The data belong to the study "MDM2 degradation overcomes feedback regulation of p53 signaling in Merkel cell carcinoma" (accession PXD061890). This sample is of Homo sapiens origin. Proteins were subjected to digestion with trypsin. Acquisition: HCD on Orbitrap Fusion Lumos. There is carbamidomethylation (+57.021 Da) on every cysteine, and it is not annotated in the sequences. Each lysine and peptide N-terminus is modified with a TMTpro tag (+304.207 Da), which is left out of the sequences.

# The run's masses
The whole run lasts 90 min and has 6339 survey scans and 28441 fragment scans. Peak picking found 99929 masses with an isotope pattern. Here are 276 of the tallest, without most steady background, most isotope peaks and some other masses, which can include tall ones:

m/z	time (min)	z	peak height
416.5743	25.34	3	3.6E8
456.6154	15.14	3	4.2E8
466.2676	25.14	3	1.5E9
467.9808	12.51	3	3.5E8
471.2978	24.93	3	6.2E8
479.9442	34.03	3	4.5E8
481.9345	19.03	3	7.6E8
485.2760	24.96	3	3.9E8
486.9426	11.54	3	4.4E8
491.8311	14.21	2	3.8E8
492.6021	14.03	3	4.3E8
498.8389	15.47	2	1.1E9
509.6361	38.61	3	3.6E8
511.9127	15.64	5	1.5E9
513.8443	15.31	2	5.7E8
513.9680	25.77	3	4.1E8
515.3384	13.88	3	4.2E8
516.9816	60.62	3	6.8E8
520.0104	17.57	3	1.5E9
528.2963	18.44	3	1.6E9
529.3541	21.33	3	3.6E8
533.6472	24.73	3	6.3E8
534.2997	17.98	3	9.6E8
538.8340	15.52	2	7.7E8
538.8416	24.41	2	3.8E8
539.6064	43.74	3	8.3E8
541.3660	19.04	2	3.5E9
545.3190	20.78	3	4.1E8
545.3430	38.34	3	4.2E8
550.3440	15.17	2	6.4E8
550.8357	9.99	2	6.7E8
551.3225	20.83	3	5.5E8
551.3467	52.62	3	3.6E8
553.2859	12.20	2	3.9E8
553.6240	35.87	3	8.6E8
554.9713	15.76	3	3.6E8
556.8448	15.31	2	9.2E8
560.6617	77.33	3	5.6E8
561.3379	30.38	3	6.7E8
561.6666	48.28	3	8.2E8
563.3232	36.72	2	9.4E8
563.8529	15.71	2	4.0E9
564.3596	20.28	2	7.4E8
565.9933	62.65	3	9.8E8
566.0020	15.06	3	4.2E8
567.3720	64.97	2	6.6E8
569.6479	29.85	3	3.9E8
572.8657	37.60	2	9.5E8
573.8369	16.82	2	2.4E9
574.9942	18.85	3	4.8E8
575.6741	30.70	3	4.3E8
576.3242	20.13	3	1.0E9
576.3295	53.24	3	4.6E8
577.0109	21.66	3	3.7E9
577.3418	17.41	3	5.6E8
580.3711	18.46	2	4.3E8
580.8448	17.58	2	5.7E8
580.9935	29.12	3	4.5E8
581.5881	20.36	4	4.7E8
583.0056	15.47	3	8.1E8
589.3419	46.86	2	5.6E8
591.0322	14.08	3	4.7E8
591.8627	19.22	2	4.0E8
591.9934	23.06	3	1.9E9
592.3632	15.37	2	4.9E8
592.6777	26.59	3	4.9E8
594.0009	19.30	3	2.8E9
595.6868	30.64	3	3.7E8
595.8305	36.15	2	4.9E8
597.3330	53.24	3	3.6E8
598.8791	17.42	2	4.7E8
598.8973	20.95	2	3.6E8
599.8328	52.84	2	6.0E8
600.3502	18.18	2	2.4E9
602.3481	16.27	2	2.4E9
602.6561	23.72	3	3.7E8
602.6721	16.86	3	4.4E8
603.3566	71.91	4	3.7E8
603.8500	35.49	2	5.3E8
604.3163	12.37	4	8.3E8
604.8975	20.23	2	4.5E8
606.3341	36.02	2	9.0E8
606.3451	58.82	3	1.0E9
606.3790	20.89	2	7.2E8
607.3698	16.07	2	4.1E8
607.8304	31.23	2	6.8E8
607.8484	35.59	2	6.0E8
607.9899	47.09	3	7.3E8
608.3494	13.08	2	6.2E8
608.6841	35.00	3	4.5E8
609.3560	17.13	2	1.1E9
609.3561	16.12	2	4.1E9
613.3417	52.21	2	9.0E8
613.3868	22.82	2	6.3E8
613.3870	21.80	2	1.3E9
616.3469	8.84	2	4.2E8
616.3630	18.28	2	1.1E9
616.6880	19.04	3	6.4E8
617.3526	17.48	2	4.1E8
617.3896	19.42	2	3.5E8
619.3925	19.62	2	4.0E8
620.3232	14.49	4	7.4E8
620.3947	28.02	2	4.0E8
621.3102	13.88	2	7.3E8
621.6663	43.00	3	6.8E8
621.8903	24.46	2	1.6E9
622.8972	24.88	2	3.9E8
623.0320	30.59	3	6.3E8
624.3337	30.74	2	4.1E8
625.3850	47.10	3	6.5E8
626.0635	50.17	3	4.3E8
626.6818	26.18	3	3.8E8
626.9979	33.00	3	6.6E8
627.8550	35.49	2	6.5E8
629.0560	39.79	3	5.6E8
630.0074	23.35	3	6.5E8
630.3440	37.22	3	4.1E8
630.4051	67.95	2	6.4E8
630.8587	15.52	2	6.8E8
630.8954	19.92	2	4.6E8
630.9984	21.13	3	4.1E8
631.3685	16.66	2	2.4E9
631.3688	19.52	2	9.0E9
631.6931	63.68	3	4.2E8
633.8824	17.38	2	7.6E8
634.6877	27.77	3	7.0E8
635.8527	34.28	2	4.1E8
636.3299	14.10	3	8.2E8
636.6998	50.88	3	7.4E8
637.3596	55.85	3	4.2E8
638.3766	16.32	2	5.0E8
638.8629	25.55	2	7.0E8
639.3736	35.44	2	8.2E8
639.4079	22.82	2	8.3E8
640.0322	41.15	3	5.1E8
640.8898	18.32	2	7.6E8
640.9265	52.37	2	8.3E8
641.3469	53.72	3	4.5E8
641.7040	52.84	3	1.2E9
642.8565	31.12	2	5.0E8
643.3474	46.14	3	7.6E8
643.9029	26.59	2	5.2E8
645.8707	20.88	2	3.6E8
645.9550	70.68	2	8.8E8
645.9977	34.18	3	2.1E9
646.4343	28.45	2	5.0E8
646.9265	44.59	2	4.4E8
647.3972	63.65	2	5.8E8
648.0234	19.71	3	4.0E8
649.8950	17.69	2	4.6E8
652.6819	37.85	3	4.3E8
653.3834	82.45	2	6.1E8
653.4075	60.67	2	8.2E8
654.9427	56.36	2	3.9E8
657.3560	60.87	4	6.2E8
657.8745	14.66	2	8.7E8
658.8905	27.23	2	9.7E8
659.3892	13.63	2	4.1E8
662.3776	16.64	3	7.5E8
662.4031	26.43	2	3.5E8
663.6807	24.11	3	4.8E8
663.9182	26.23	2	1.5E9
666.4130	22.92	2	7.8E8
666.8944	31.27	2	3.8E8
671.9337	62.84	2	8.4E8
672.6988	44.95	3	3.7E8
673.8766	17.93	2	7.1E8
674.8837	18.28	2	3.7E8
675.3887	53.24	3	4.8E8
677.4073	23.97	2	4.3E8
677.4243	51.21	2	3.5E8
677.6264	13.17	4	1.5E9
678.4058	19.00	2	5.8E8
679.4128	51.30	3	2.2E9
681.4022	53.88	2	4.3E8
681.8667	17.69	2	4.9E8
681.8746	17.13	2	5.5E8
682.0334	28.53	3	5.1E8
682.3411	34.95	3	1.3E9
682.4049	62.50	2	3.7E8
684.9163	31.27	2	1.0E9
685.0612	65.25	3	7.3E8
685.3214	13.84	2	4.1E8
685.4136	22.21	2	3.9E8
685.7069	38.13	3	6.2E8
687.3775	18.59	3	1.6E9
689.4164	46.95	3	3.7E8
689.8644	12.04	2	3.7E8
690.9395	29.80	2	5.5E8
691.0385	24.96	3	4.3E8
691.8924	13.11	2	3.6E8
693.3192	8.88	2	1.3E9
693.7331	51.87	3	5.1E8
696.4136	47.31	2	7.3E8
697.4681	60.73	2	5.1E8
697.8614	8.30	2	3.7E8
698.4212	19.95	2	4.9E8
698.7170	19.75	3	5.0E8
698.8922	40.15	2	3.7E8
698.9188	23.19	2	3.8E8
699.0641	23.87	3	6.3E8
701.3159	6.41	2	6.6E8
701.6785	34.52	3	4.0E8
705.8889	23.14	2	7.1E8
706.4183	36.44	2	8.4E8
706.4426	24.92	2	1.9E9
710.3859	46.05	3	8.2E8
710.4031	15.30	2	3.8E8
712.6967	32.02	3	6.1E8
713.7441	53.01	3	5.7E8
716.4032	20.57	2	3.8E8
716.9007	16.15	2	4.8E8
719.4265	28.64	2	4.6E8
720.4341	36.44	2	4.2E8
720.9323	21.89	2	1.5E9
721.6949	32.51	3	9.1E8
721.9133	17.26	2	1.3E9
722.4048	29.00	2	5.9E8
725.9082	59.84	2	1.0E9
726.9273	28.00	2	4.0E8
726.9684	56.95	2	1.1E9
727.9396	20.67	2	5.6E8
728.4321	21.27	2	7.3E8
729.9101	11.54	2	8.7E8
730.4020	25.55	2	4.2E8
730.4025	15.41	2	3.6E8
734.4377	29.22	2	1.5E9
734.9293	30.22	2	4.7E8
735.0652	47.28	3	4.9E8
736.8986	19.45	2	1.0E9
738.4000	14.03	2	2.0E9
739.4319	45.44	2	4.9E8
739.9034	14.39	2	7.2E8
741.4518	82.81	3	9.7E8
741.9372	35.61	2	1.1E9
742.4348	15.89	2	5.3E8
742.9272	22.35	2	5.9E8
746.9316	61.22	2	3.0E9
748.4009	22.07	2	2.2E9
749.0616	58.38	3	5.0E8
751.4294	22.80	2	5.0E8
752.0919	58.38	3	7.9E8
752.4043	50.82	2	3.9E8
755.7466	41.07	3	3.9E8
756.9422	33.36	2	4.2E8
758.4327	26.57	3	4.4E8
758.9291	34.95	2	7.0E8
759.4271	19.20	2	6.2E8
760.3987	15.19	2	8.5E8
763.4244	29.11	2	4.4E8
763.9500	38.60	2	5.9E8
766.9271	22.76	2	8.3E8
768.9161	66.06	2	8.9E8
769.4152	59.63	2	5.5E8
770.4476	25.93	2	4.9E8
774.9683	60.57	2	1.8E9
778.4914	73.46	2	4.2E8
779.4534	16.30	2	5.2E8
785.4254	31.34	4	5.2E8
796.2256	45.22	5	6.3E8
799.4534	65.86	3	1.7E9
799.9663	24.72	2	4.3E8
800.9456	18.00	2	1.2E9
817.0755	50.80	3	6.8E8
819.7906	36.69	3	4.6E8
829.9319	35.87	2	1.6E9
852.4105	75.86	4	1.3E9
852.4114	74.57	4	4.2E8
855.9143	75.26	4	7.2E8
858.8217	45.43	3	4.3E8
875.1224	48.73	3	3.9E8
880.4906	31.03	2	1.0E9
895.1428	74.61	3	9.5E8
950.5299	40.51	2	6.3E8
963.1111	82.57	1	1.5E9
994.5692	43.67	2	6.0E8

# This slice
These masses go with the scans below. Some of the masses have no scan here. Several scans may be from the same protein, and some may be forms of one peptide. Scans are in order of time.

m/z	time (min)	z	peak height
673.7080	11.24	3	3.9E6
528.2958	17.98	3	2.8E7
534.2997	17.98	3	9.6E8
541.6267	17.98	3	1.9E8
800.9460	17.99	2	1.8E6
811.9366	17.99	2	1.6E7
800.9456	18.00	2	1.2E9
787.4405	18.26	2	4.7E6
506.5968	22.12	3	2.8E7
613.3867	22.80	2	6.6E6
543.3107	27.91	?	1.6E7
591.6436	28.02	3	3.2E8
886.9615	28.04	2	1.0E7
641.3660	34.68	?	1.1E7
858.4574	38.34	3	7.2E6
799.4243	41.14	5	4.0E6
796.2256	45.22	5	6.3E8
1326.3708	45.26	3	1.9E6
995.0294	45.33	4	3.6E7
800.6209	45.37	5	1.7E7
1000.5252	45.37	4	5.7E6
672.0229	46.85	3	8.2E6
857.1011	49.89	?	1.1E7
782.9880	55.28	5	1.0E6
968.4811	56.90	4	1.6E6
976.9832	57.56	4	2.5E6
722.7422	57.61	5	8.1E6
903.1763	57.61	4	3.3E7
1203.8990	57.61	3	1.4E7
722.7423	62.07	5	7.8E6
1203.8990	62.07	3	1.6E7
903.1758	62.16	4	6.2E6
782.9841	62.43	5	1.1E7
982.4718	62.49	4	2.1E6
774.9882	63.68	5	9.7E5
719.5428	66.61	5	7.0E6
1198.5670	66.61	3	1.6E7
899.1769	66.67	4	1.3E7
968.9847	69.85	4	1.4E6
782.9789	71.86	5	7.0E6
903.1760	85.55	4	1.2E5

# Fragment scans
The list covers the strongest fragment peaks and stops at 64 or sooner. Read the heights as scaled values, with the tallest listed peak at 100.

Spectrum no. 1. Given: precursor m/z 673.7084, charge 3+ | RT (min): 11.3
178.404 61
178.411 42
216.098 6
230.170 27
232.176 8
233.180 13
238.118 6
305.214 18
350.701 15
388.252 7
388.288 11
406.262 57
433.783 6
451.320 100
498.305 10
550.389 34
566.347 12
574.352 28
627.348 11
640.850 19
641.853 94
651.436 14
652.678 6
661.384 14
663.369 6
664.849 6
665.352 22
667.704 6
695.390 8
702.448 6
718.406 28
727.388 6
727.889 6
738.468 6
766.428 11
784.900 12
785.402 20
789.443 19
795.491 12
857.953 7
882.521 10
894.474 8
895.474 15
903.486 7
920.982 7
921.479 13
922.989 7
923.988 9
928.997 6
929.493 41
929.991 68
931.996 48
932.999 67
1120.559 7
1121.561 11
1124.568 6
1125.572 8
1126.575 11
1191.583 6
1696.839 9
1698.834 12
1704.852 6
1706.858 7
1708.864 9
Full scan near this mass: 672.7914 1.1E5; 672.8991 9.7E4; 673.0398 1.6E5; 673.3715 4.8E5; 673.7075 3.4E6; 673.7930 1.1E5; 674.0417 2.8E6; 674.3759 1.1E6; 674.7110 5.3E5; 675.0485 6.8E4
Call: KEEEEAEDK, 0.99
From: Calreticulin (CALR, P27797)
Interpreted peaks:
ion	m/z
whole tag	305.214
b2 2+	433.783
y1	451.320
b3 2+	498.305
y2	566.347
b5 2+	627.348
prec-H2O 3+	667.704
y3	695.390
b7 2+	727.388
b7 2+ isotope	727.889
y4	766.428
b8 2+	784.900
b8 2+ isotope	785.402
y5	895.474

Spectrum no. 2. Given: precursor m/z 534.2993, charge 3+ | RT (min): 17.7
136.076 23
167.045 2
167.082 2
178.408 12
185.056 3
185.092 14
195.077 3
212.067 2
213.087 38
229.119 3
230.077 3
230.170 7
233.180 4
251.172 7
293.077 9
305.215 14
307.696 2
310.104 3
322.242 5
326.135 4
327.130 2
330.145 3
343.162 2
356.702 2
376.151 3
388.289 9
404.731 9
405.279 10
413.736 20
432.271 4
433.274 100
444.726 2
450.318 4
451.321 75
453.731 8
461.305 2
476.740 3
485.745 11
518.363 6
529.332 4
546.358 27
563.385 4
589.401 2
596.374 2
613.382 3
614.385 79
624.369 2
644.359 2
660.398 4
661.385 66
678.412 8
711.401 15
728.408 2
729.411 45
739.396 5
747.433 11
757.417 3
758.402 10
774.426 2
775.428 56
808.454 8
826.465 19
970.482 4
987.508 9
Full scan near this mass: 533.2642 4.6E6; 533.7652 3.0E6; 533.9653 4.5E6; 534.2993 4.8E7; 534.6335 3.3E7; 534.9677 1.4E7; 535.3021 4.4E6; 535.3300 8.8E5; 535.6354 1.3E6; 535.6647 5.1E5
Call: QIDNPDYK, 0.99
From: Calreticulin (CALR, P27797)
Interpreted peaks:
ion	m/z
imm Y	136.076
int(PD-CO)	185.092
int(PD)	213.087
int(ID)	229.119
int(DN)	230.077
whole tag	305.215
y2 2+	307.696
int(DNP)	327.130
int(IDN)	343.162
int(PDY)	376.151
y4-H2O 2+	404.731
a1	405.279
y4 2+	413.736
b1	433.274
y1	451.321
a2	518.363
b2-NH3	529.332
b2	546.358
y2-H2O	596.374
y2	614.385
b3-NH3	644.359
b3	661.385
y3-H2O	711.401
y3	729.411
a4	747.433
b4-H2O	757.417
b4-NH3	758.402
b4	775.428
y4-H2O	808.454
y4	826.465
b6-NH3	970.482
b6	987.508

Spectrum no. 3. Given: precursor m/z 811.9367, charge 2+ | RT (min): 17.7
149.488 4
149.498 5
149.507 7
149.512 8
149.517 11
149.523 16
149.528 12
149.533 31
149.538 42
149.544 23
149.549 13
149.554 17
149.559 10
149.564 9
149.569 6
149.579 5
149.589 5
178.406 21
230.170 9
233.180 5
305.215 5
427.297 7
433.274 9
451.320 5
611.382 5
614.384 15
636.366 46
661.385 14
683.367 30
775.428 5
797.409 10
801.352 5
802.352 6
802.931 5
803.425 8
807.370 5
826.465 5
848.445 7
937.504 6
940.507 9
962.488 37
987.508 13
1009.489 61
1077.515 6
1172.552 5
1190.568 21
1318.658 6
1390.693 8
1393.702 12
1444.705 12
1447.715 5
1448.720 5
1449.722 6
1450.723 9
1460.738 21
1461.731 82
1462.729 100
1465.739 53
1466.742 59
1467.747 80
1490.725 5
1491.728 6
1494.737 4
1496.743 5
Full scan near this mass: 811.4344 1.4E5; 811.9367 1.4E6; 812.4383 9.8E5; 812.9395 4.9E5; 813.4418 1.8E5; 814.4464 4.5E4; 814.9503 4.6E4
Relative to scan 2, this peptide measures about 21.98 Da heavier. Recurring here: scan 2's b1, b3, b4, y1 and y2. Shifted by that mass: that scan's b6 to 1009.489, y4 to 848.445.
Call: QIDNPDYK and a sodium ion in place of a proton (+21.982 Da), position not fixed by the fragments, 0.90
From: Calreticulin (CALR, P27797)
Interpreted peaks:
ion	m/z
whole tag	305.215
b1	433.274
y1	451.320
y2	614.384
b3	661.385
b4	775.428
prec-H2O 2+	802.931
prec-NH3 2+	803.425
y4	848.445
y5	962.488
b6	1009.489
y6	1077.515
b7	1172.552

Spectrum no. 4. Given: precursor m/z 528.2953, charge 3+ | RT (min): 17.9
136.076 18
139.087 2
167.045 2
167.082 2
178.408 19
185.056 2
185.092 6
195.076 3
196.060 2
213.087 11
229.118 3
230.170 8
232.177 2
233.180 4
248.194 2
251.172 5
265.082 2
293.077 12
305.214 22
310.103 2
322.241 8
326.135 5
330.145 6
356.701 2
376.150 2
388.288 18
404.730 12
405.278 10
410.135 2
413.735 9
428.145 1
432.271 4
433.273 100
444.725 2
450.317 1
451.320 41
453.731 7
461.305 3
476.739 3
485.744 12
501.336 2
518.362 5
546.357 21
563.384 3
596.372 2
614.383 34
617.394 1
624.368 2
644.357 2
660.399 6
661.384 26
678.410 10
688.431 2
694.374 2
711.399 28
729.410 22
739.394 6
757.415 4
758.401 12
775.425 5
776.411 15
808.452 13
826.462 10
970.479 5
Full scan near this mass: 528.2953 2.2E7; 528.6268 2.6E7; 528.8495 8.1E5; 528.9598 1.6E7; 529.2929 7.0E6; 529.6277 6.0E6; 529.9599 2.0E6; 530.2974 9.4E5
Call: no reliable match

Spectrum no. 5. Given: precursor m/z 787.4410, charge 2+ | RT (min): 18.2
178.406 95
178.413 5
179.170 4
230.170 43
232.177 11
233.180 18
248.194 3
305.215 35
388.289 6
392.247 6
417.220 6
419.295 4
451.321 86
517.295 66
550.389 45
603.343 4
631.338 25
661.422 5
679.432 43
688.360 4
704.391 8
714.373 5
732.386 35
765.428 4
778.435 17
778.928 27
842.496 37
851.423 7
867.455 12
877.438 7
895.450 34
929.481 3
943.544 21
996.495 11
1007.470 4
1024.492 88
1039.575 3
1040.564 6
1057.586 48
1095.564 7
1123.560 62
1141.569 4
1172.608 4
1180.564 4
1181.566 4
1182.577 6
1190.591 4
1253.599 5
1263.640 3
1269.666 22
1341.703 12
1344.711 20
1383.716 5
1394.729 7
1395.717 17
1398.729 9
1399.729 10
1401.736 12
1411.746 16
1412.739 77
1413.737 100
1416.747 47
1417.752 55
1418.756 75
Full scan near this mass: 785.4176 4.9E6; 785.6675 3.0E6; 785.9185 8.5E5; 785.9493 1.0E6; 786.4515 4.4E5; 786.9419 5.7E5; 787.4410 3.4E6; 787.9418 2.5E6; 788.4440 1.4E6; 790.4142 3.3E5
Call: PDNTYEVK, 0.99
From: Calreticulin (CALR, P27797)
Interpreted peaks:
ion	m/z
whole tag	305.215
y1	451.321
b2	517.295
y2	550.389
a3	603.343
b3	631.338
y3-H2O	661.422
y3	679.432
a4	704.391
b4-H2O	714.373
b4	732.386
prec-H2O 2+	778.435
prec-NH3 2+	778.928
y4	842.496
a5	867.455
b5-H2O	877.438
b5	895.450
y5	943.544
a6	996.495
b6-NH3	1007.470
b6	1024.492
y6-H2O	1039.575
y6-NH3	1040.564
y6	1057.586
a7	1095.564
b7	1123.560
y7	1172.608

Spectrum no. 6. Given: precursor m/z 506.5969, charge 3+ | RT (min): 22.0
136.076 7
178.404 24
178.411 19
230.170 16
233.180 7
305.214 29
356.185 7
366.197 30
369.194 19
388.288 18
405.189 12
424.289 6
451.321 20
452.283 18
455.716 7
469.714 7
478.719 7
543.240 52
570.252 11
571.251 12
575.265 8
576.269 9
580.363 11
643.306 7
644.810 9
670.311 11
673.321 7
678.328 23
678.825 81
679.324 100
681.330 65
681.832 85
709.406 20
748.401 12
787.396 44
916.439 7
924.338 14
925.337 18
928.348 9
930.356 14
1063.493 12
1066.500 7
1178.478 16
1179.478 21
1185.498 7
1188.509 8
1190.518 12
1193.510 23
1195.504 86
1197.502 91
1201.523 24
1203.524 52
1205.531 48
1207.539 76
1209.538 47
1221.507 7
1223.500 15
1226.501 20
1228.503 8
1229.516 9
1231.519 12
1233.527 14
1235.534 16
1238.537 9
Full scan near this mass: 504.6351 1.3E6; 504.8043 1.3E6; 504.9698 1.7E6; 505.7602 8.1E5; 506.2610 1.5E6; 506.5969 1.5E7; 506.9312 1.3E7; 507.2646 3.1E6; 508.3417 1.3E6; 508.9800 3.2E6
Call: FYGDEEK plus a sodium ion in place of a proton (+21.982 Da), site not determined, 0.40
From: Calreticulin (CALR, P27797), if the peptide is right
Interpreted peaks:
ion	m/z
imm Y	136.076
whole tag	305.214
y3 2+	366.197
a1	424.289
y1	451.321
b1	452.283
y2	580.363
b4	787.396
y6	1066.500

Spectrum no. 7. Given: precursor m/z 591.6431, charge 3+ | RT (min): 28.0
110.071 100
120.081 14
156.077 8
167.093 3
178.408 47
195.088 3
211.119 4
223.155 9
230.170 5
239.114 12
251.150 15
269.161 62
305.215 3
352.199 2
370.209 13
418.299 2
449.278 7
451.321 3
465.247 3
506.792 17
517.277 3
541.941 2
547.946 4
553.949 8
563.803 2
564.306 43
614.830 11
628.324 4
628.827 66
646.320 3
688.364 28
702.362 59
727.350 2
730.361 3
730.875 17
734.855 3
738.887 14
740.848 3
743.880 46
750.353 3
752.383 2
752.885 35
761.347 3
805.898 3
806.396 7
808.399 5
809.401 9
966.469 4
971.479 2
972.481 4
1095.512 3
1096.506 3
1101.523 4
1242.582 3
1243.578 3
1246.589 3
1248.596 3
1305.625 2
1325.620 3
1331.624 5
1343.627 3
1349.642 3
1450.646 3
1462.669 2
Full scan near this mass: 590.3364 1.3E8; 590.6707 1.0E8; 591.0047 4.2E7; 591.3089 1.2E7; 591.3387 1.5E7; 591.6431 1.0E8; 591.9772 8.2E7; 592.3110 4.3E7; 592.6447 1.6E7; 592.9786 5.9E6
Call: CKDDEFTHL, 0.99
From: Calreticulin (CALR, P27797)
Interpreted peaks:
ion	m/z
imm H	110.071
imm F	120.081
int(TH-CO)	211.119
int(TH)	239.114
y2-H2O	251.150
y2	269.161
whole tag	305.215
y3-H2O	352.199
y3	370.209
b2 2+	449.278
b1	465.247
b3 2+	506.792
y4	517.277
b4 2+	564.306
b5 2+	628.827
y5	646.320
b6 2+	702.362
b7-H2O 2+	743.880
b7 2+	752.885
y6	761.347

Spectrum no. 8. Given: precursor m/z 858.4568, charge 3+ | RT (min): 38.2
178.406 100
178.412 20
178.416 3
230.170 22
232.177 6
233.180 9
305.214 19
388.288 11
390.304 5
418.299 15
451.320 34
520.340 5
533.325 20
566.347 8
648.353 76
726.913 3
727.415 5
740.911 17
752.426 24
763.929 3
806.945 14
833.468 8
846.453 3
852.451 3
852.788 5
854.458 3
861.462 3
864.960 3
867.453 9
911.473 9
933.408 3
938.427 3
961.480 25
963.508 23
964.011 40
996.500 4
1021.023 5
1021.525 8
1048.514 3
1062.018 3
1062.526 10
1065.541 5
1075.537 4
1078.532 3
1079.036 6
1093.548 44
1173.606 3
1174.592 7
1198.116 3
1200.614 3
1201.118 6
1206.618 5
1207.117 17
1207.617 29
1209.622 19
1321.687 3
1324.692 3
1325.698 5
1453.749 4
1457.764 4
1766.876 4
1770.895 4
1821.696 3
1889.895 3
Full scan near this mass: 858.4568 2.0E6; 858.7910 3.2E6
Call: IDDPTDSKPEDWDK, 0.99
From: Calreticulin (CALR, P27797)
Interpreted peaks:
ion	m/z
whole tag	305.214
a1	390.304
b1	418.299
y1	451.320
int(SK)	520.340
b2	533.325
y2	566.347
b3	648.353
b8 2+	740.911
y3	752.426
y8 2+	806.945
int(PTDSK)	833.468
b5	846.453
prec-H2O 3+	852.451
prec-NH3 3+	852.788
y4	867.453
b11 2+	911.473
b6	961.480
y11 2+	963.508
y11 2+ isotope	964.011
y5	996.500
y12 2+	1021.023
y12 2+ isotope	1021.525
b7	1048.514
b13 2+	1062.018
y6-H2O	1075.537
y13 2+	1078.532
y13 2+ isotope	1079.036
y6	1093.548

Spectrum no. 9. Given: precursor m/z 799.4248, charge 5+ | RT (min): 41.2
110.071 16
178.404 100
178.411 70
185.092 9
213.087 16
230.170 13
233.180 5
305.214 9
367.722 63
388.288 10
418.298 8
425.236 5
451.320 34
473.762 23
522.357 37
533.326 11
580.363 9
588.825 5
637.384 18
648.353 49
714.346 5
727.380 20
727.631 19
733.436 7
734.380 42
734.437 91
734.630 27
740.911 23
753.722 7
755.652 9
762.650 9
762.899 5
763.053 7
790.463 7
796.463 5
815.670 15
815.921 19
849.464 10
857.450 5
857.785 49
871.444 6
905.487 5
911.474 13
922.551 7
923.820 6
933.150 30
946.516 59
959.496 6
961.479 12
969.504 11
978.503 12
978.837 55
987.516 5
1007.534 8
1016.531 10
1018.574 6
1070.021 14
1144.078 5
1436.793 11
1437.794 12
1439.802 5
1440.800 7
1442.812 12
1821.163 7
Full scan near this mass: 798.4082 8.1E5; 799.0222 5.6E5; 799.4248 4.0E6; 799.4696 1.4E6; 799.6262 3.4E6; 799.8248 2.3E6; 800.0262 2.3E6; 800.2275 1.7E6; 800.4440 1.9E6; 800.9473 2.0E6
Compared with scan 8, the neutral mass is about 1419.74 Da heavier. The peaks in common include that scan's b1, b2, b3, b6, b8 2+, b11 2+ and y1.
Call: IDDPTDSKPEDW(ox)DKPEHIPDPDAK, 0.70
From: Calreticulin (CALR, P27797), if the peptide is right
Interpreted peaks:
ion	m/z
imm H	110.071
int(DP-CO)	185.092
int(DP)	213.087
whole tag	305.214
y4 2+	367.722
b1	418.298
y5 2+	425.236
y1	451.320
y6 2+	473.762
y2	522.357
b2	533.326
y3	637.384
b3	648.353
y4	734.437
b8 2+	740.911
int(KPEH)	796.463
y5	849.464
b14 3+	857.785
b11 2+	911.474
b16 3+	933.150
y6	946.516
b6	961.479
b17 3+	978.837
b18 3+	1016.531
b13 2+	1070.021

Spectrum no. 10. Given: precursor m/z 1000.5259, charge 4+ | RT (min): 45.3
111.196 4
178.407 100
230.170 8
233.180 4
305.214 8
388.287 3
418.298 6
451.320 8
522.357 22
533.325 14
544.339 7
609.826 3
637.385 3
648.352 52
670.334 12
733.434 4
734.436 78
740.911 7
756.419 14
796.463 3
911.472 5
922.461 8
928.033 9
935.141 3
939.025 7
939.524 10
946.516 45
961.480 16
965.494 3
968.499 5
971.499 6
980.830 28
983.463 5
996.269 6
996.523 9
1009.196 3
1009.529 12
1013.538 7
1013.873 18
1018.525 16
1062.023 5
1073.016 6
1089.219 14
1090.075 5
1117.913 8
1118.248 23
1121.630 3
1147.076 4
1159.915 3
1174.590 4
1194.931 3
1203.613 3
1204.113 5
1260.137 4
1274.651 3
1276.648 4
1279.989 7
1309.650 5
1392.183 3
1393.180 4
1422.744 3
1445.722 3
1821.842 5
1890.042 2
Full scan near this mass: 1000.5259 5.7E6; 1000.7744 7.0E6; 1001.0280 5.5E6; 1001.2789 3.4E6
Relative to scan 8, the neutral mass is about 1425.73 Da heavier. Shared peaks include that scan's b1, b2, b3, b6, b8 2+, b11 2+ and y1.
Call: IDDPTDSKPEDWDKPEHIPDPDAK with a sodium ion in place of a proton (+21.982 Da); the site is not settled, 0.90
From: Calreticulin (CALR, P27797)
Interpreted peaks:
ion	m/z
whole tag	305.214
b1	418.298
y1	451.320
y2	522.357
b2	533.325
y3	637.385
b3	648.352
y4	734.436
b8 2+	740.911
int(KPEH)	796.463
b11 2+	911.472
y11 2+	928.033
b16 3+	935.141
y6	946.516
b6	961.480
b17 3+	980.830
prec-NH3 4+	996.269
prec-NH3 4+ isotope	996.523
y18 3+	1013.538
y18 3+ isotope	1013.873
b18 3+	1018.525
b13 2+	1073.016
b20 3+	1089.219
y21 3+	1117.913
y21 3+ isotope	1118.248
b22 3+	1159.915
y16 2+	1260.137
y10	1422.744

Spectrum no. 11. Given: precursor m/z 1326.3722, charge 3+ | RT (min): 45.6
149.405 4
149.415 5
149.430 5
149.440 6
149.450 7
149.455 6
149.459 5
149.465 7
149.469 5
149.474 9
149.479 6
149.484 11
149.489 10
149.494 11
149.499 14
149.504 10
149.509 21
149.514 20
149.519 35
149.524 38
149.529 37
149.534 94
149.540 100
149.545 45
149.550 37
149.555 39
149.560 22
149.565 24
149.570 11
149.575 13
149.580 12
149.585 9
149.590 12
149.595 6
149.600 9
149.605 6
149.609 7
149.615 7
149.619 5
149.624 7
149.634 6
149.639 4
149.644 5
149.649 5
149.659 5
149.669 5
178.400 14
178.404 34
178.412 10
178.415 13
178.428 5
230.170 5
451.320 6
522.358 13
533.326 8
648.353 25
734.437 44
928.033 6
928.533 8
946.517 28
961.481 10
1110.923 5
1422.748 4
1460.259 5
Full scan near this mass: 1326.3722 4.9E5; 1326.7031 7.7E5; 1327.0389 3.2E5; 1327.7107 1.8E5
Compared with scan 10, the neutral mass is about 21.98 Da lighter. The peaks in common include scan 10's b3, b6, y1, y2, y4, y6, y10 and y11 2+.
Call: IDDPTDSKPEDWDKPEHIPDPDAK, 0.90
From: Calreticulin (CALR, P27797)
Interpreted peaks:
ion	m/z
y1	451.320
y2	522.358
b2	533.326
b3	648.353
y4	734.437
y11 2+	928.033
y11 2+ isotope	928.533
y6	946.517
b6	961.481
y10	1422.748

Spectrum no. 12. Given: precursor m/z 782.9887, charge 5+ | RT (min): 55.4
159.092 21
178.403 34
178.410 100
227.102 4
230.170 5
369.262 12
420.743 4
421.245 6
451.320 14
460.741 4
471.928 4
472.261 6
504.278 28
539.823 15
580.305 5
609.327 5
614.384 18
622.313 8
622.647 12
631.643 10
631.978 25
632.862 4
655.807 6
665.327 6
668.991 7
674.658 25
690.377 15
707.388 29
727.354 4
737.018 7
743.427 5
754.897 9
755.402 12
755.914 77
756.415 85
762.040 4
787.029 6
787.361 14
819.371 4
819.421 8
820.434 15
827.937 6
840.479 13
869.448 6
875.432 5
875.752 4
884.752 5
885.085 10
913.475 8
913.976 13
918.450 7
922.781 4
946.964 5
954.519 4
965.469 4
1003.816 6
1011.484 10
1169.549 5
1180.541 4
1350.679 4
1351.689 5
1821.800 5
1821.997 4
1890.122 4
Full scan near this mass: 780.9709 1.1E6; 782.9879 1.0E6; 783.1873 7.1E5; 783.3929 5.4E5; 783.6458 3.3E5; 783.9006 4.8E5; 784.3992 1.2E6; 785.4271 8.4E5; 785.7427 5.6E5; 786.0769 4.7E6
Call: unassigned

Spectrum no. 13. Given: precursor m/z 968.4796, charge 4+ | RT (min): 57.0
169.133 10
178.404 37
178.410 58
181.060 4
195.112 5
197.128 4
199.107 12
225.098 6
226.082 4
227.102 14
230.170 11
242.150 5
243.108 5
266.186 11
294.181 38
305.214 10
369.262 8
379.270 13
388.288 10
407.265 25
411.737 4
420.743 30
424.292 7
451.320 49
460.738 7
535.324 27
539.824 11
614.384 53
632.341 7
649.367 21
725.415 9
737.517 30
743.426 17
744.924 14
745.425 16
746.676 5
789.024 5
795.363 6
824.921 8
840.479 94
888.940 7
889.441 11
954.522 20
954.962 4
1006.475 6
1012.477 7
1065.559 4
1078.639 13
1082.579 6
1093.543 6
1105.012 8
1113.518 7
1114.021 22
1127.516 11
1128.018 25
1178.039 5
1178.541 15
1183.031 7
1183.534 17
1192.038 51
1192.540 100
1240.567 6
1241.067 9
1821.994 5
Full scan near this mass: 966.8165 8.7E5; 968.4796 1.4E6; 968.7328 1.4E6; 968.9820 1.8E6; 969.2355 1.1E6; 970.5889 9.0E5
Call: KPEDWDEEM(ox)D(-h2o)GEWEPPVIQNPEYK, 0.10; or KPEDWD(-h2o)EEM(ox)DGEWEPPVIQNPEYK, 0.10; or KPEDWDEEM(ox)DGE(-h2o)WEPPVIQNPEYK, 0.05; or KPEDWDEE(-h2o)M(ox)DGEWEPPVIQNPEYK, 0.05
These differ only in where the modification sits.
From: Calreticulin (CALR, P27797), if the peptide is right
Interpreted peaks for the first candidate:
ion	m/z
int(PV-CO)	169.133
int(PP)	195.112
int(PV)	197.128
int(PE-CO)	199.107
int(PE)	227.102
int(IQ)	242.150
int(QN)	243.108
int(PPV)	294.181
whole tag	305.214
b1 2+	369.262
int(PPVI)	407.265
y4-H2O 2+	411.737
y4 2+	420.743
y1	451.320
int(PPVIQ)	535.324
b4 2+	539.824
y2	614.384
int(PPVIQN)	649.367
y3-H2O	725.415
b1	737.517
y3	743.426
y10 2+	744.924
y10 2+ isotope	745.425
y4	840.479
y5	954.522
y6-NH3	1065.559
b4	1078.639
y6	1082.579
b13 2+	1127.516
b13 2+ isotope	1128.018
b14-H2O 2+	1183.031
b14-NH3 2+	1183.534
b14 2+	1192.038
b14 2+ isotope	1192.540
b15 2+	1240.567
b15 2+ isotope	1241.067

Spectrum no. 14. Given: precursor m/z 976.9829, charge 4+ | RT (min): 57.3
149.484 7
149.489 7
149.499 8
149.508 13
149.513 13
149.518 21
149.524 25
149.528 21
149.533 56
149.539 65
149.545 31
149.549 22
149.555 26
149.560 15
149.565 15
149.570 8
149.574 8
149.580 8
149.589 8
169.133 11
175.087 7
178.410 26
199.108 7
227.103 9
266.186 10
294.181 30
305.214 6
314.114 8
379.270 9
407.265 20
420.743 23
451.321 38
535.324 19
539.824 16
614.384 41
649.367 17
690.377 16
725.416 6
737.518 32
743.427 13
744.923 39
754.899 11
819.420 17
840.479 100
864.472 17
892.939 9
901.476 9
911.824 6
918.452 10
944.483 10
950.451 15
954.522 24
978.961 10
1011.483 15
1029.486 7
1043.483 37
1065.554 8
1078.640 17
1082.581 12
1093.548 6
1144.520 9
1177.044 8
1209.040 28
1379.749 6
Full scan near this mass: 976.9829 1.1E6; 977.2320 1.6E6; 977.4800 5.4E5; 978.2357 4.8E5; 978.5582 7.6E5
Call: KPEDWDEEM(diox)DGEWEPPVIQNPEYK, 0.45; or KPEDWDEEMDGEW(diox)EPPVIQNPEYK, 0.40
These differ only in where the modification sits.
From: Calreticulin (CALR, P27797)
Interpreted peaks for the first candidate:
ion	m/z
int(PPV)	294.181
whole tag	305.214
int(PPVI)	407.265
y4 2+	420.743
y1	451.321
int(PPVIQ)	535.324
b4 2+	539.824
y2	614.384
int(PPVIQN)	649.367
b6 2+	690.377
y3-H2O	725.416
b1	737.518
y3	743.427
y10 2+	744.923
b7 2+	754.899
b8 2+	819.420
y4	840.479
y5	954.522
y6-NH3	1065.554
b4	1078.640
y6	1082.581
b13 2+	1144.520
b14 2+	1209.040
b6	1379.749

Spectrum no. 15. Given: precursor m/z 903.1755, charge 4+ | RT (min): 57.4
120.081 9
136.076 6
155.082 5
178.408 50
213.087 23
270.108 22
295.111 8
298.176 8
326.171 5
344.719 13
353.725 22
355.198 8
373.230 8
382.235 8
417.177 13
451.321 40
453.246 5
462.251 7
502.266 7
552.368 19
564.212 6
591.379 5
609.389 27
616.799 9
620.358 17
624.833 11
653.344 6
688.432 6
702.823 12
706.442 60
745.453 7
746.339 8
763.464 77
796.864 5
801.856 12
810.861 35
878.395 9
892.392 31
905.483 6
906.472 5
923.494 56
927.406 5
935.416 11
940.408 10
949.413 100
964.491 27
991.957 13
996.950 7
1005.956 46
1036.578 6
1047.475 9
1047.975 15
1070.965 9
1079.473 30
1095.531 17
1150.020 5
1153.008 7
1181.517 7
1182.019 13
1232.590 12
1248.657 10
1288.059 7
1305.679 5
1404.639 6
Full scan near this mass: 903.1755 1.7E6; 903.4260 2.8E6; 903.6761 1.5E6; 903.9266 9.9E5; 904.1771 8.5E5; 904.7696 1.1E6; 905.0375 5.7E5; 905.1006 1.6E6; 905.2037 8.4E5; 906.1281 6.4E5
Call: SLDQTDMHGDSEYNIM(ox)FGPDICGPGTK, 0.99
From: Calreticulin (CALR, P27797)
Interpreted peaks:
ion	m/z
imm F	120.081
imm Y	136.076
int(GP)	155.082
int(PD)	213.087
int(GPD)	270.108
int(M(ox)F)	295.111
int(PDI)	326.171
y4-H2O 2+	344.719
y4 2+	353.725
y5-H2O 2+	373.230
y5 2+	382.235
int(FGPD)	417.177
y1	451.321
y6-H2O 2+	453.246
y6 2+	462.251
y2	552.368
y3-H2O	591.379
y3	609.389
b8 2+	616.799
b3	620.358
y9 2+	624.833
y10 2+	653.344
y4-H2O	688.432
b10 2+	702.823
y4	706.442
y5-H2O	745.453
b11 2+	746.339
y5	763.464
b12-H2O 2+	801.856
b12 2+	810.861
b13 2+	892.392
y6-H2O	905.483
y6-NH3	906.472
y6	923.494
b14-H2O 2+	940.408
b14 2+	949.413
b6	964.491
b15-H2O 2+	996.950
b15 2+	1005.956
y7	1036.578
b16-NH3 2+	1070.965
b16 2+	1079.473
b7	1095.531
b17 2+	1153.008
b18 2+	1181.517
b18 2+ isotope	1182.019
b8	1232.590
y9	1248.657
y10	1305.679
b10	1404.639

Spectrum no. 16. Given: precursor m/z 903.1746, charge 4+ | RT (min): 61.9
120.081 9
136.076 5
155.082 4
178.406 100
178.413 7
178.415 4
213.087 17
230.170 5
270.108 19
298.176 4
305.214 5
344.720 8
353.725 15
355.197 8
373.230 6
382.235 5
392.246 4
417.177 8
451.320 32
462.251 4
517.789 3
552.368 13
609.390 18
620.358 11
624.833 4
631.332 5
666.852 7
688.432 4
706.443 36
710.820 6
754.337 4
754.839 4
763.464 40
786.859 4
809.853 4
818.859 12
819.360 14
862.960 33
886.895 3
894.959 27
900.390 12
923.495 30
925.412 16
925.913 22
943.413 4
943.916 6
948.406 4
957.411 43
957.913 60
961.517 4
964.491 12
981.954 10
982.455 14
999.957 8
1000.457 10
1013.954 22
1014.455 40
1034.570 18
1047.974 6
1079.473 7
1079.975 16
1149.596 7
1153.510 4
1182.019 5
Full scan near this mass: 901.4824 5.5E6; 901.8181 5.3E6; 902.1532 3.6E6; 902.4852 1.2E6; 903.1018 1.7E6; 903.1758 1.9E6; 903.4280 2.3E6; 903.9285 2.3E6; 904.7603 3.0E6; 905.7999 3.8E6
The same precursor as scan 15, but 5 min later. A modification may sit on another residue here, which would move the fragments between the two sites. Recurring here: that scan's y3, y4, y4 2+, y5, y5 2+, y6, y6 2+ and y9 2+.
Call: SLDQTDM(ox)HGDSEYNIMFGPDICGPGTK, 0.90; or SLDQTDMH(ox)GDSEYNIMFGPDICGPGTK, 0.05
These differ only in where the modification sits.
From: Calreticulin (CALR, P27797)
Interpreted peaks for the first candidate:
ion	m/z
imm F	120.081
imm Y	136.076
int(GP)	155.082
int(PD)	213.087
int(GPD)	270.108
whole tag	305.214
y4-H2O 2+	344.720
y4 2+	353.725
y5-H2O 2+	373.230
y5 2+	382.235
b1	392.246
int(FGPD)	417.177
y1	451.320
y6 2+	462.251
y2	552.368
y3	609.390
b3	620.358
y9 2+	624.833
y4-H2O	688.432
y4	706.443
b10 2+	710.820
b11 2+	754.337
b11 2+ isotope	754.839
y5	763.464
b12-H2O 2+	809.853
b12 2+	818.859
b12 2+ isotope	819.360
b13 2+	900.390
y6	923.495
b14-H2O 2+	948.406
b14 2+	957.411
b14 2+ isotope	957.913
b6	964.491
b15 2+	1013.954
b15 2+ isotope	1014.455
b16 2+	1079.473
b16 2+ isotope	1079.975

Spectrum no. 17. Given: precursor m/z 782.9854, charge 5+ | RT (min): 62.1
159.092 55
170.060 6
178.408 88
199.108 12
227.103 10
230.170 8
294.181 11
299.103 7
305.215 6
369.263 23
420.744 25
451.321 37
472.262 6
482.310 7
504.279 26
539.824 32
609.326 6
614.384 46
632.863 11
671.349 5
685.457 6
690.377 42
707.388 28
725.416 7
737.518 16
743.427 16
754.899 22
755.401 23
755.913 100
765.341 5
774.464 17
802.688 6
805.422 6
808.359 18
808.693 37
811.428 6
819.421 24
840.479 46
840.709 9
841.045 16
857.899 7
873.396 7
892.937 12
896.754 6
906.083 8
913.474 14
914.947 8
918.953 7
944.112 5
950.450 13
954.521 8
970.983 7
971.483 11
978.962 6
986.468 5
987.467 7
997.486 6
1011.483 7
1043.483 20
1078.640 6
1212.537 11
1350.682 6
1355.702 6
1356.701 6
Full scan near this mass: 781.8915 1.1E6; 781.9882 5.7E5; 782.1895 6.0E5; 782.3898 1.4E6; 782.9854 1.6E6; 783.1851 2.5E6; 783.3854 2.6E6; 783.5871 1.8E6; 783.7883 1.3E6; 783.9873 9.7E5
Call: no reliable match

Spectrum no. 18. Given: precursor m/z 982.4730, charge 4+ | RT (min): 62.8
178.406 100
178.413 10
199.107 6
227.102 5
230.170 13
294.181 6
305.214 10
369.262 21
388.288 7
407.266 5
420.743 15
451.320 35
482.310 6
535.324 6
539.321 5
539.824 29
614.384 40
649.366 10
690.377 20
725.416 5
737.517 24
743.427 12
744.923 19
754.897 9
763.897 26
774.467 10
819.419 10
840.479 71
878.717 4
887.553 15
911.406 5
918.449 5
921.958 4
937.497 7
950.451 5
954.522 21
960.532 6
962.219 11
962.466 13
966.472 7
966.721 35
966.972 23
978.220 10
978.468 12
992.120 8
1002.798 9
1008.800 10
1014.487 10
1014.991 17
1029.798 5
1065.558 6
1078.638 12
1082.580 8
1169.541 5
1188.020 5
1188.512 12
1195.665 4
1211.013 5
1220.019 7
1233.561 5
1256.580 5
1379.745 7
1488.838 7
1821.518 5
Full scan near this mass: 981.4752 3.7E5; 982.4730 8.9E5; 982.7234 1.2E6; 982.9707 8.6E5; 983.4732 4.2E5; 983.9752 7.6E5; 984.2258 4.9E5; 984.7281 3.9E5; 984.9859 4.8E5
Call: KPEDWDEEM(ox)DGEWEPPVIQNPEYK with a potassium ion in place of a proton (+37.956 Da); the site is not settled, 0.90
From: Calreticulin (CALR, P27797)
Interpreted peaks:
ion	m/z
int(PE-CO)	199.107
int(PE)	227.102
int(PPV)	294.181
whole tag	305.214
b1 2+	369.262
int(PPVI)	407.266
y4 2+	420.743
y1	451.320
b3 2+	482.310
int(PPVIQ)	535.324
b4 2+	539.824
y2	614.384
int(PPVIQN)	649.366
b6 2+	690.377
y3-H2O	725.416
b1	737.517
y3	743.427
y10 2+	744.923
b7 2+	754.897
b8 2+	819.419
y4	840.479
y5-NH3	937.497
b10 2+	950.451
y5	954.522
prec-CH4SO 4+	966.472
prec-NH3 4+	978.220
prec-NH3 4+ isotope	978.468
y14 2+	1014.487
y14 2+ isotope	1014.991
y6-NH3	1065.558
b4	1078.638
y6	1082.580
y7	1195.665
b14-H2O 2+	1211.013
b14 2+	1220.019
b6	1379.745
y10	1488.838

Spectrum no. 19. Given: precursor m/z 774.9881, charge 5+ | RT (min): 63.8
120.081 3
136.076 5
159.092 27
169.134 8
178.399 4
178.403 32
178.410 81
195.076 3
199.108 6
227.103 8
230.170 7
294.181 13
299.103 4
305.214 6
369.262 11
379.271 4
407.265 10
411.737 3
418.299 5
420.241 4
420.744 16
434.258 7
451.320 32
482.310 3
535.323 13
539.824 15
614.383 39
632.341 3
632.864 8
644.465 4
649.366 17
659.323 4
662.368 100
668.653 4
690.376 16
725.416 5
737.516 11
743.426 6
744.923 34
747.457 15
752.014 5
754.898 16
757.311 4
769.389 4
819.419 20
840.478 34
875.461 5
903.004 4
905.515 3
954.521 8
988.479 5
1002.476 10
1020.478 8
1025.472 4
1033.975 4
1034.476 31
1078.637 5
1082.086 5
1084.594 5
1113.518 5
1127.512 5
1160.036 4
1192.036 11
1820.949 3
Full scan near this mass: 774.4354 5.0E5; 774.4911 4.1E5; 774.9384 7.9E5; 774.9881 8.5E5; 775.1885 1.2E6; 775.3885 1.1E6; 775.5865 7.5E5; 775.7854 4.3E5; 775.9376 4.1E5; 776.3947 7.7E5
Relative to scan 18, the neutral mass is about 55.96 Da lighter. Shared peaks include that scan's b8 2+, y1, y2, y3, y4, y4 2+, y5 and y10 2+. Shifted by that mass, divided by the ion's charge: scan 18's b14 2+ to 1192.036.
Call: KPEDWDEEM(ox)D(-h2o)GEWEPPVIQNPEYK, 0.50; or KPEDWDEEM(ox)DGE(-h2o)WEPPVIQNPEYK, 0.35
These differ only in where the modification sits.
From: Calreticulin (CALR, P27797)
Interpreted peaks for the first candidate:
ion	m/z
imm Y	136.076
imm W	159.092
int(PE-CO)	199.108
int(PE)	227.103
int(PPV)	294.181
whole tag	305.214
b1 2+	369.262
int(PPVI)	407.265
y4-H2O 2+	411.737
y4 2+	420.744
y1	451.320
b3 2+	482.310
int(PPVIQ)	535.323
b4 2+	539.824
y2	614.383
b5 2+	632.864
int(PPVIQN)	649.366
b6 2+	690.376
y3-H2O	725.416
b1	737.516
y3	743.426
y10 2+	744.923
b7 2+	754.898
b8 2+	819.419
y4	840.478
y5	954.521
b12-H2O 2+	1025.472
b12 2+	1034.476
b4	1078.637
b13 2+	1127.512
b14 2+	1192.036

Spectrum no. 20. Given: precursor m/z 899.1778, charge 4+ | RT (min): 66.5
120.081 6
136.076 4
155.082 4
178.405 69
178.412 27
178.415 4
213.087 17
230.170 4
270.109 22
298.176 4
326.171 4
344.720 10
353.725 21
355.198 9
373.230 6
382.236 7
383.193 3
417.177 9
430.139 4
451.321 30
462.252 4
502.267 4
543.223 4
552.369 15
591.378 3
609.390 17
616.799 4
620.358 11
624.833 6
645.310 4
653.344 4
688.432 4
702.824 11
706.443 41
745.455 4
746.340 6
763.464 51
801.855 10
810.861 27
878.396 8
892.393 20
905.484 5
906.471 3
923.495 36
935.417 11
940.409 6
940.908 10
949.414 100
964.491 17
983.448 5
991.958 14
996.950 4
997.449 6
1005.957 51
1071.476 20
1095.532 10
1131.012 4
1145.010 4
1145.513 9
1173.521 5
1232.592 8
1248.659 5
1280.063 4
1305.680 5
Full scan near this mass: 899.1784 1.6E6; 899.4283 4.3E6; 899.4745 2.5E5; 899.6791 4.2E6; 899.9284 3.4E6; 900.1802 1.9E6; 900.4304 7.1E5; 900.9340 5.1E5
Against scan 16, this peptide measures about 15.99 Da lighter. Shared peaks include that scan's y3, y4, y4 2+, y5, y5 2+, y6, y6 2+ and y9 2+. Shifted by that mass, divided by the ion's charge: that scan's b10 2+ to 702.824, b11 2+ to 746.340, b12 2+ to 810.861, b13 2+ to 892.393, b14 2+ to 949.414.
Call: SLDQTDMHGDSEYNIMFGPDICGPGTK, 0.99
From: Calreticulin (CALR, P27797)
Interpreted peaks:
ion	m/z
imm F	120.081
imm Y	136.076
int(GP)	155.082
int(PD)	213.087
int(GPD)	270.109
int(PDI)	326.171
y4-H2O 2+	344.720
y4 2+	353.725
y5-H2O 2+	373.230
y5 2+	382.236
int(GPDI)	383.193
int(FGPD)	417.177
y1	451.321
y6 2+	462.252
int(PDICG)	543.223
y2	552.369
y3-H2O	591.378
y3	609.390
b8 2+	616.799
b3	620.358
y9 2+	624.833
b9 2+	645.310
y10 2+	653.344
y4-H2O	688.432
b10 2+	702.824
y4	706.443
y5-H2O	745.455
b11 2+	746.340
y5	763.464
b12-H2O 2+	801.855
b12 2+	810.861
b13 2+	892.393
y6-H2O	905.484
y6-NH3	906.471
y6	923.495
b14-H2O 2+	940.409
b14-NH3 2+	940.908
b14 2+	949.414
b6	964.491
b15-H2O 2+	996.950
b15-NH3 2+	997.449
b15 2+	1005.957
b16 2+	1071.476
b7	1095.532
b17 2+	1145.010
b17 2+ isotope	1145.513
b18 2+	1173.521
b8	1232.592
y9	1248.659
y10	1305.680

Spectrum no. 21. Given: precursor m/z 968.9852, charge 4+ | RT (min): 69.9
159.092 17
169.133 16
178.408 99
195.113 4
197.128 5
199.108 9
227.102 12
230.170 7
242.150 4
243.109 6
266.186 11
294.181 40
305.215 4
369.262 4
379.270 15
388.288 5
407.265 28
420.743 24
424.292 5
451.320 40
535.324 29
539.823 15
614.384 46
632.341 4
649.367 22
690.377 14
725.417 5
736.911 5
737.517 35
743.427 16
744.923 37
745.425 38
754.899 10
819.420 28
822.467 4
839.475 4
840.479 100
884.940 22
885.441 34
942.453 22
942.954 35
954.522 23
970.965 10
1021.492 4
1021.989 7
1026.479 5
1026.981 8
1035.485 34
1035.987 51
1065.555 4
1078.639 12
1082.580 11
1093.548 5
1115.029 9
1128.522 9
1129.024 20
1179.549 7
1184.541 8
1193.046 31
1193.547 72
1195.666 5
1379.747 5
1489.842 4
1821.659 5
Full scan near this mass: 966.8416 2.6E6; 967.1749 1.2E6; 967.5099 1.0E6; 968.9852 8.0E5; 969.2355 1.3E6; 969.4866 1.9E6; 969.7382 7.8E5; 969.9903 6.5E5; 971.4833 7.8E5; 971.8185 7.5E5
Compared with scan 18, this peptide measures about 53.95 Da lighter. Shared peaks include scan 18's y2, y3, y4, y4 2+, y5, y6, y7 and y10 2+. Moved by the same mass, divided by the ion's charge: that scan's b14 2+ to 1193.046.
Call: KPEDWDEEMDGEWEPPVIQNPEYK, 0.99
From: Calreticulin (CALR, P27797)
Interpreted peaks:
ion	m/z
imm W	159.092
int(PV-CO)	169.133
int(PP)	195.113
int(PV)	197.128
int(PE-CO)	199.108
int(PE)	227.102
int(IQ)	242.150
int(QN)	243.109
int(PPV)	294.181
whole tag	305.215
b1 2+	369.262
int(PPVI)	407.265
y4 2+	420.743
y1	451.320
int(PPVIQ)	535.324
b4 2+	539.823
y2	614.384
int(PPVIQN)	649.367
b6 2+	690.377
y3-H2O	725.417
b1	737.517
y3	743.427
y10 2+	744.923
y10 2+ isotope	745.425
b7 2+	754.899
b8 2+	819.420
y4-H2O	822.467
y4	840.479
b9 2+	884.940
b9 2+ isotope	885.441
b10 2+	942.453
b10 2+ isotope	942.954
y5	954.522
b11 2+	970.965
b12-H2O 2+	1026.479
b12-NH3 2+	1026.981
b12 2+	1035.485
b12 2+ isotope	1035.987
y6-NH3	1065.555
b4	1078.639
y6	1082.580
b13 2+	1128.522
b13 2+ isotope	1129.024
b14-NH3 2+	1184.541
b14 2+	1193.046
b14 2+ isotope	1193.547
y7	1195.666
b6	1379.747

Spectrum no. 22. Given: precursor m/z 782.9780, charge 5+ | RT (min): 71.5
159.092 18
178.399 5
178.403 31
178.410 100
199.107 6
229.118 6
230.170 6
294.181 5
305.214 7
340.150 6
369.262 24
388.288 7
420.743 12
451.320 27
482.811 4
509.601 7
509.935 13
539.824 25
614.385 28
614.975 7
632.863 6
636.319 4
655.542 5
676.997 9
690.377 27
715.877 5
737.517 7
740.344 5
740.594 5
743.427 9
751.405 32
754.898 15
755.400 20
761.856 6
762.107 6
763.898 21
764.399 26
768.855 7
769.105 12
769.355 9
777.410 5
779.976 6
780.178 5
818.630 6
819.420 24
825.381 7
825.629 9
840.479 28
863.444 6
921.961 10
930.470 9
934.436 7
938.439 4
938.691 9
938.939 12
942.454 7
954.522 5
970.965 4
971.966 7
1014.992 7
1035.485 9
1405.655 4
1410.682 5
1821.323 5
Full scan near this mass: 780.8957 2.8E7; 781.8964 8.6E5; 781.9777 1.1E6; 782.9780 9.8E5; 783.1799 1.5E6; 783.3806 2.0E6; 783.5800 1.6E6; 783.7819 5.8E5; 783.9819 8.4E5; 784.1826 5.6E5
Relative to scan 21, this peptide measures about 37.94 Da heavier. The peaks in common include scan 21's b11 2+, b12 2+, y1, y2, y3, y4, y4 2+ and y5.
Call: KPEDWDEEMDGEWEPPVIQNPEYK + a calcium ion in place of two protons (+37.947 Da) (site open), 0.90
From: Calreticulin (CALR, P27797)
Interpreted peaks:
ion	m/z
imm W	159.092
int(PPV)	294.181
whole tag	305.214
b1 2+	369.262
y4 2+	420.743
y1	451.320
b4 2+	539.824
y2	614.385
b5 2+	632.863
b6 2+	690.377
b1	737.517
y3	743.427
b7 2+	754.898
b7 2+ isotope	755.400
b8 2+	819.420
y4	840.479
b10 2+	942.454
y5	954.522
b11 2+	970.965
b12 2+	1035.485

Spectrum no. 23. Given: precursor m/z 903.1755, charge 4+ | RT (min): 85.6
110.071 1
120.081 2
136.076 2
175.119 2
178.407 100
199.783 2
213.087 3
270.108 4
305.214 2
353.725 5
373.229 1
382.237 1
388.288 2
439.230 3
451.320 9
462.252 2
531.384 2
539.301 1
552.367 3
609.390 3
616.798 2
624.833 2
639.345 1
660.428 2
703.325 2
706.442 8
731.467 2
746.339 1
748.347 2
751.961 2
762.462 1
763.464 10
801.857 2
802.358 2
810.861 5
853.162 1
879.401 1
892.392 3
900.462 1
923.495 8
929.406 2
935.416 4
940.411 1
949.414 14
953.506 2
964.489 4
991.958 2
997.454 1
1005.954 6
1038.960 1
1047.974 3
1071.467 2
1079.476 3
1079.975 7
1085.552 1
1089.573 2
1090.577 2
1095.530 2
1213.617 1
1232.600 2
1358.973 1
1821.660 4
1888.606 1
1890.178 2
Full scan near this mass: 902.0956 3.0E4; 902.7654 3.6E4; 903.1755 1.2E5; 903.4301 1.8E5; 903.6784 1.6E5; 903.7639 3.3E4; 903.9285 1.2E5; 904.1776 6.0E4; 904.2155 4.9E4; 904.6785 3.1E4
The same precursor as scan 15, but 28 min later. Shared peaks include scan 15's y3, y4, y4 2+, y5, y5 2+, y6, y6 2+ and y9 2+.
Call: SLDQTDMHGDSEYNIM(ox)FGPDICGPGTK, 0.99
From: Calreticulin (CALR, P27797)
Interpreted peaks:
ion	m/z
imm H	110.071
imm F	120.081
imm Y	136.076
int(GPD)	270.108
whole tag	305.214
y4 2+	353.725
y5-H2O 2+	373.229
y5 2+	382.237
y1	451.320
y6 2+	462.252
y2	552.367
y3	609.390
b8 2+	616.798
y9 2+	624.833
y4	706.442
b11 2+	746.339
y5	763.464
b12-H2O 2+	801.857
b12-H2O 2+ isotope	802.358
b12 2+	810.861
b13 2+	892.392
y6	923.495
b14-H2O 2+	940.411
b14 2+	949.414
b6	964.489
y24 3+	997.454
b15 2+	1005.954
b16 2+	1079.476
b16 2+ isotope	1079.975
b7	1095.530
b8	1232.600

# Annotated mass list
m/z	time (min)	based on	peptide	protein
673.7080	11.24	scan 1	KEEEEAEDK	CALR
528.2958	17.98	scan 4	unknown	-
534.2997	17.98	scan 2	QIDNPDYK	CALR
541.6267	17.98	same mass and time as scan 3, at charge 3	QIDNPDYK + a sodium ion in place of a proton (+21.982 Da) (site open)	CALR
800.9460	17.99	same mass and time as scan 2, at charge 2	QIDNPDYK	CALR
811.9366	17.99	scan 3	QIDNPDYK with a sodium ion in place of a proton (+21.982 Da) (unlocalised)	CALR
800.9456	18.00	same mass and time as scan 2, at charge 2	QIDNPDYK	CALR
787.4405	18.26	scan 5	PDNTYEVK	CALR
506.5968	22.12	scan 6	FYGDEEK + a sodium ion in place of a proton (+21.982 Da) (site open) (only a guess)	CALR, if the peptide is right
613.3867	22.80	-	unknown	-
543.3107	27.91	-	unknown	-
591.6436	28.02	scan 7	CKDDEFTHL	CALR
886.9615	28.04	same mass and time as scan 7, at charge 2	CKDDEFTHL	CALR
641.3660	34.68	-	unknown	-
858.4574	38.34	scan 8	IDDPTDSKPEDWDK	CALR
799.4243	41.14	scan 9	IDDPTDSKPEDW(ox)DKPEHIPDPDAK (uncertain)	CALR, if the peptide is right
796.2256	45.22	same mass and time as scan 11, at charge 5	IDDPTDSKPEDWDKPEHIPDPDAK	CALR
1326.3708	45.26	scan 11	IDDPTDSKPEDWDKPEHIPDPDAK	CALR
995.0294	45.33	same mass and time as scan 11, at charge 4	IDDPTDSKPEDWDKPEHIPDPDAK	CALR
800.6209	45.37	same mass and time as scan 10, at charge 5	IDDPTDSKPEDWDKPEHIPDPDAK, carrying a sodium ion in place of a proton (+21.982 Da) at an undetermined site	CALR
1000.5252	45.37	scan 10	IDDPTDSKPEDWDKPEHIPDPDAK plus a sodium ion in place of a proton (+21.982 Da), site not determined	CALR
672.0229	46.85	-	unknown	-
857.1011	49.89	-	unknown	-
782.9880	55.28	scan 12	unknown	-
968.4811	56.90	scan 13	KPEDWDEEM(ox)D(-h2o)GEWEPPVIQNPEYK (only a guess)	CALR, if the peptide is right
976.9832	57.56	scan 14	KPEDWDEEM(diox)DGEWEPPVIQNPEYK (site uncertain)	CALR
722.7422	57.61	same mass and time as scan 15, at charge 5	SLDQTDMHGDSEYNIM(ox)FGPDICGPGTK	CALR
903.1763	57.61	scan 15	SLDQTDMHGDSEYNIM(ox)FGPDICGPGTK	CALR
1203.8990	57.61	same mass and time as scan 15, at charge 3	SLDQTDMHGDSEYNIM(ox)FGPDICGPGTK	CALR
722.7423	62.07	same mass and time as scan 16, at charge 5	SLDQTDM(ox)HGDSEYNIMFGPDICGPGTK (site uncertain)	CALR
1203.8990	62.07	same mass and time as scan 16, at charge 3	SLDQTDM(ox)HGDSEYNIMFGPDICGPGTK (site uncertain)	CALR
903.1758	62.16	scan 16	SLDQTDM(ox)HGDSEYNIMFGPDICGPGTK (site uncertain)	CALR
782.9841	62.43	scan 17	unknown	-
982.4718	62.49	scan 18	KPEDWDEEM(ox)DGEWEPPVIQNPEYK + a potassium ion in place of a proton (+37.956 Da) (site open)	CALR
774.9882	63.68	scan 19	KPEDWDEEM(ox)D(-h2o)GEWEPPVIQNPEYK (site uncertain)	CALR
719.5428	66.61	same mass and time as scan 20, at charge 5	SLDQTDMHGDSEYNIMFGPDICGPGTK	CALR
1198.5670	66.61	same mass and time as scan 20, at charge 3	SLDQTDMHGDSEYNIMFGPDICGPGTK	CALR
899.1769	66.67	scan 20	SLDQTDMHGDSEYNIMFGPDICGPGTK	CALR
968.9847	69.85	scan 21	KPEDWDEEMDGEWEPPVIQNPEYK	CALR
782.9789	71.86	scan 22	KPEDWDEEMDGEWEPPVIQNPEYK plus a calcium ion in place of two protons (+37.947 Da), site not determined	CALR
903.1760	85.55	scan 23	SLDQTDMHGDSEYNIM(ox)FGPDICGPGTK	CALR

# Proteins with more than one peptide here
- Scans 1, 2, 3, 5, 7, 8, 10, 11, 14, 15, 16, 18, 19, 20, 21, 22 and 23: 8 peptides of Calreticulin (CALR, P27797). These scans cover residues 116-142, 163-171, 178-185, 225-272, 279-286 and 377-385 of its 417 residues. Scans 6, 9 and 13 may belong here too.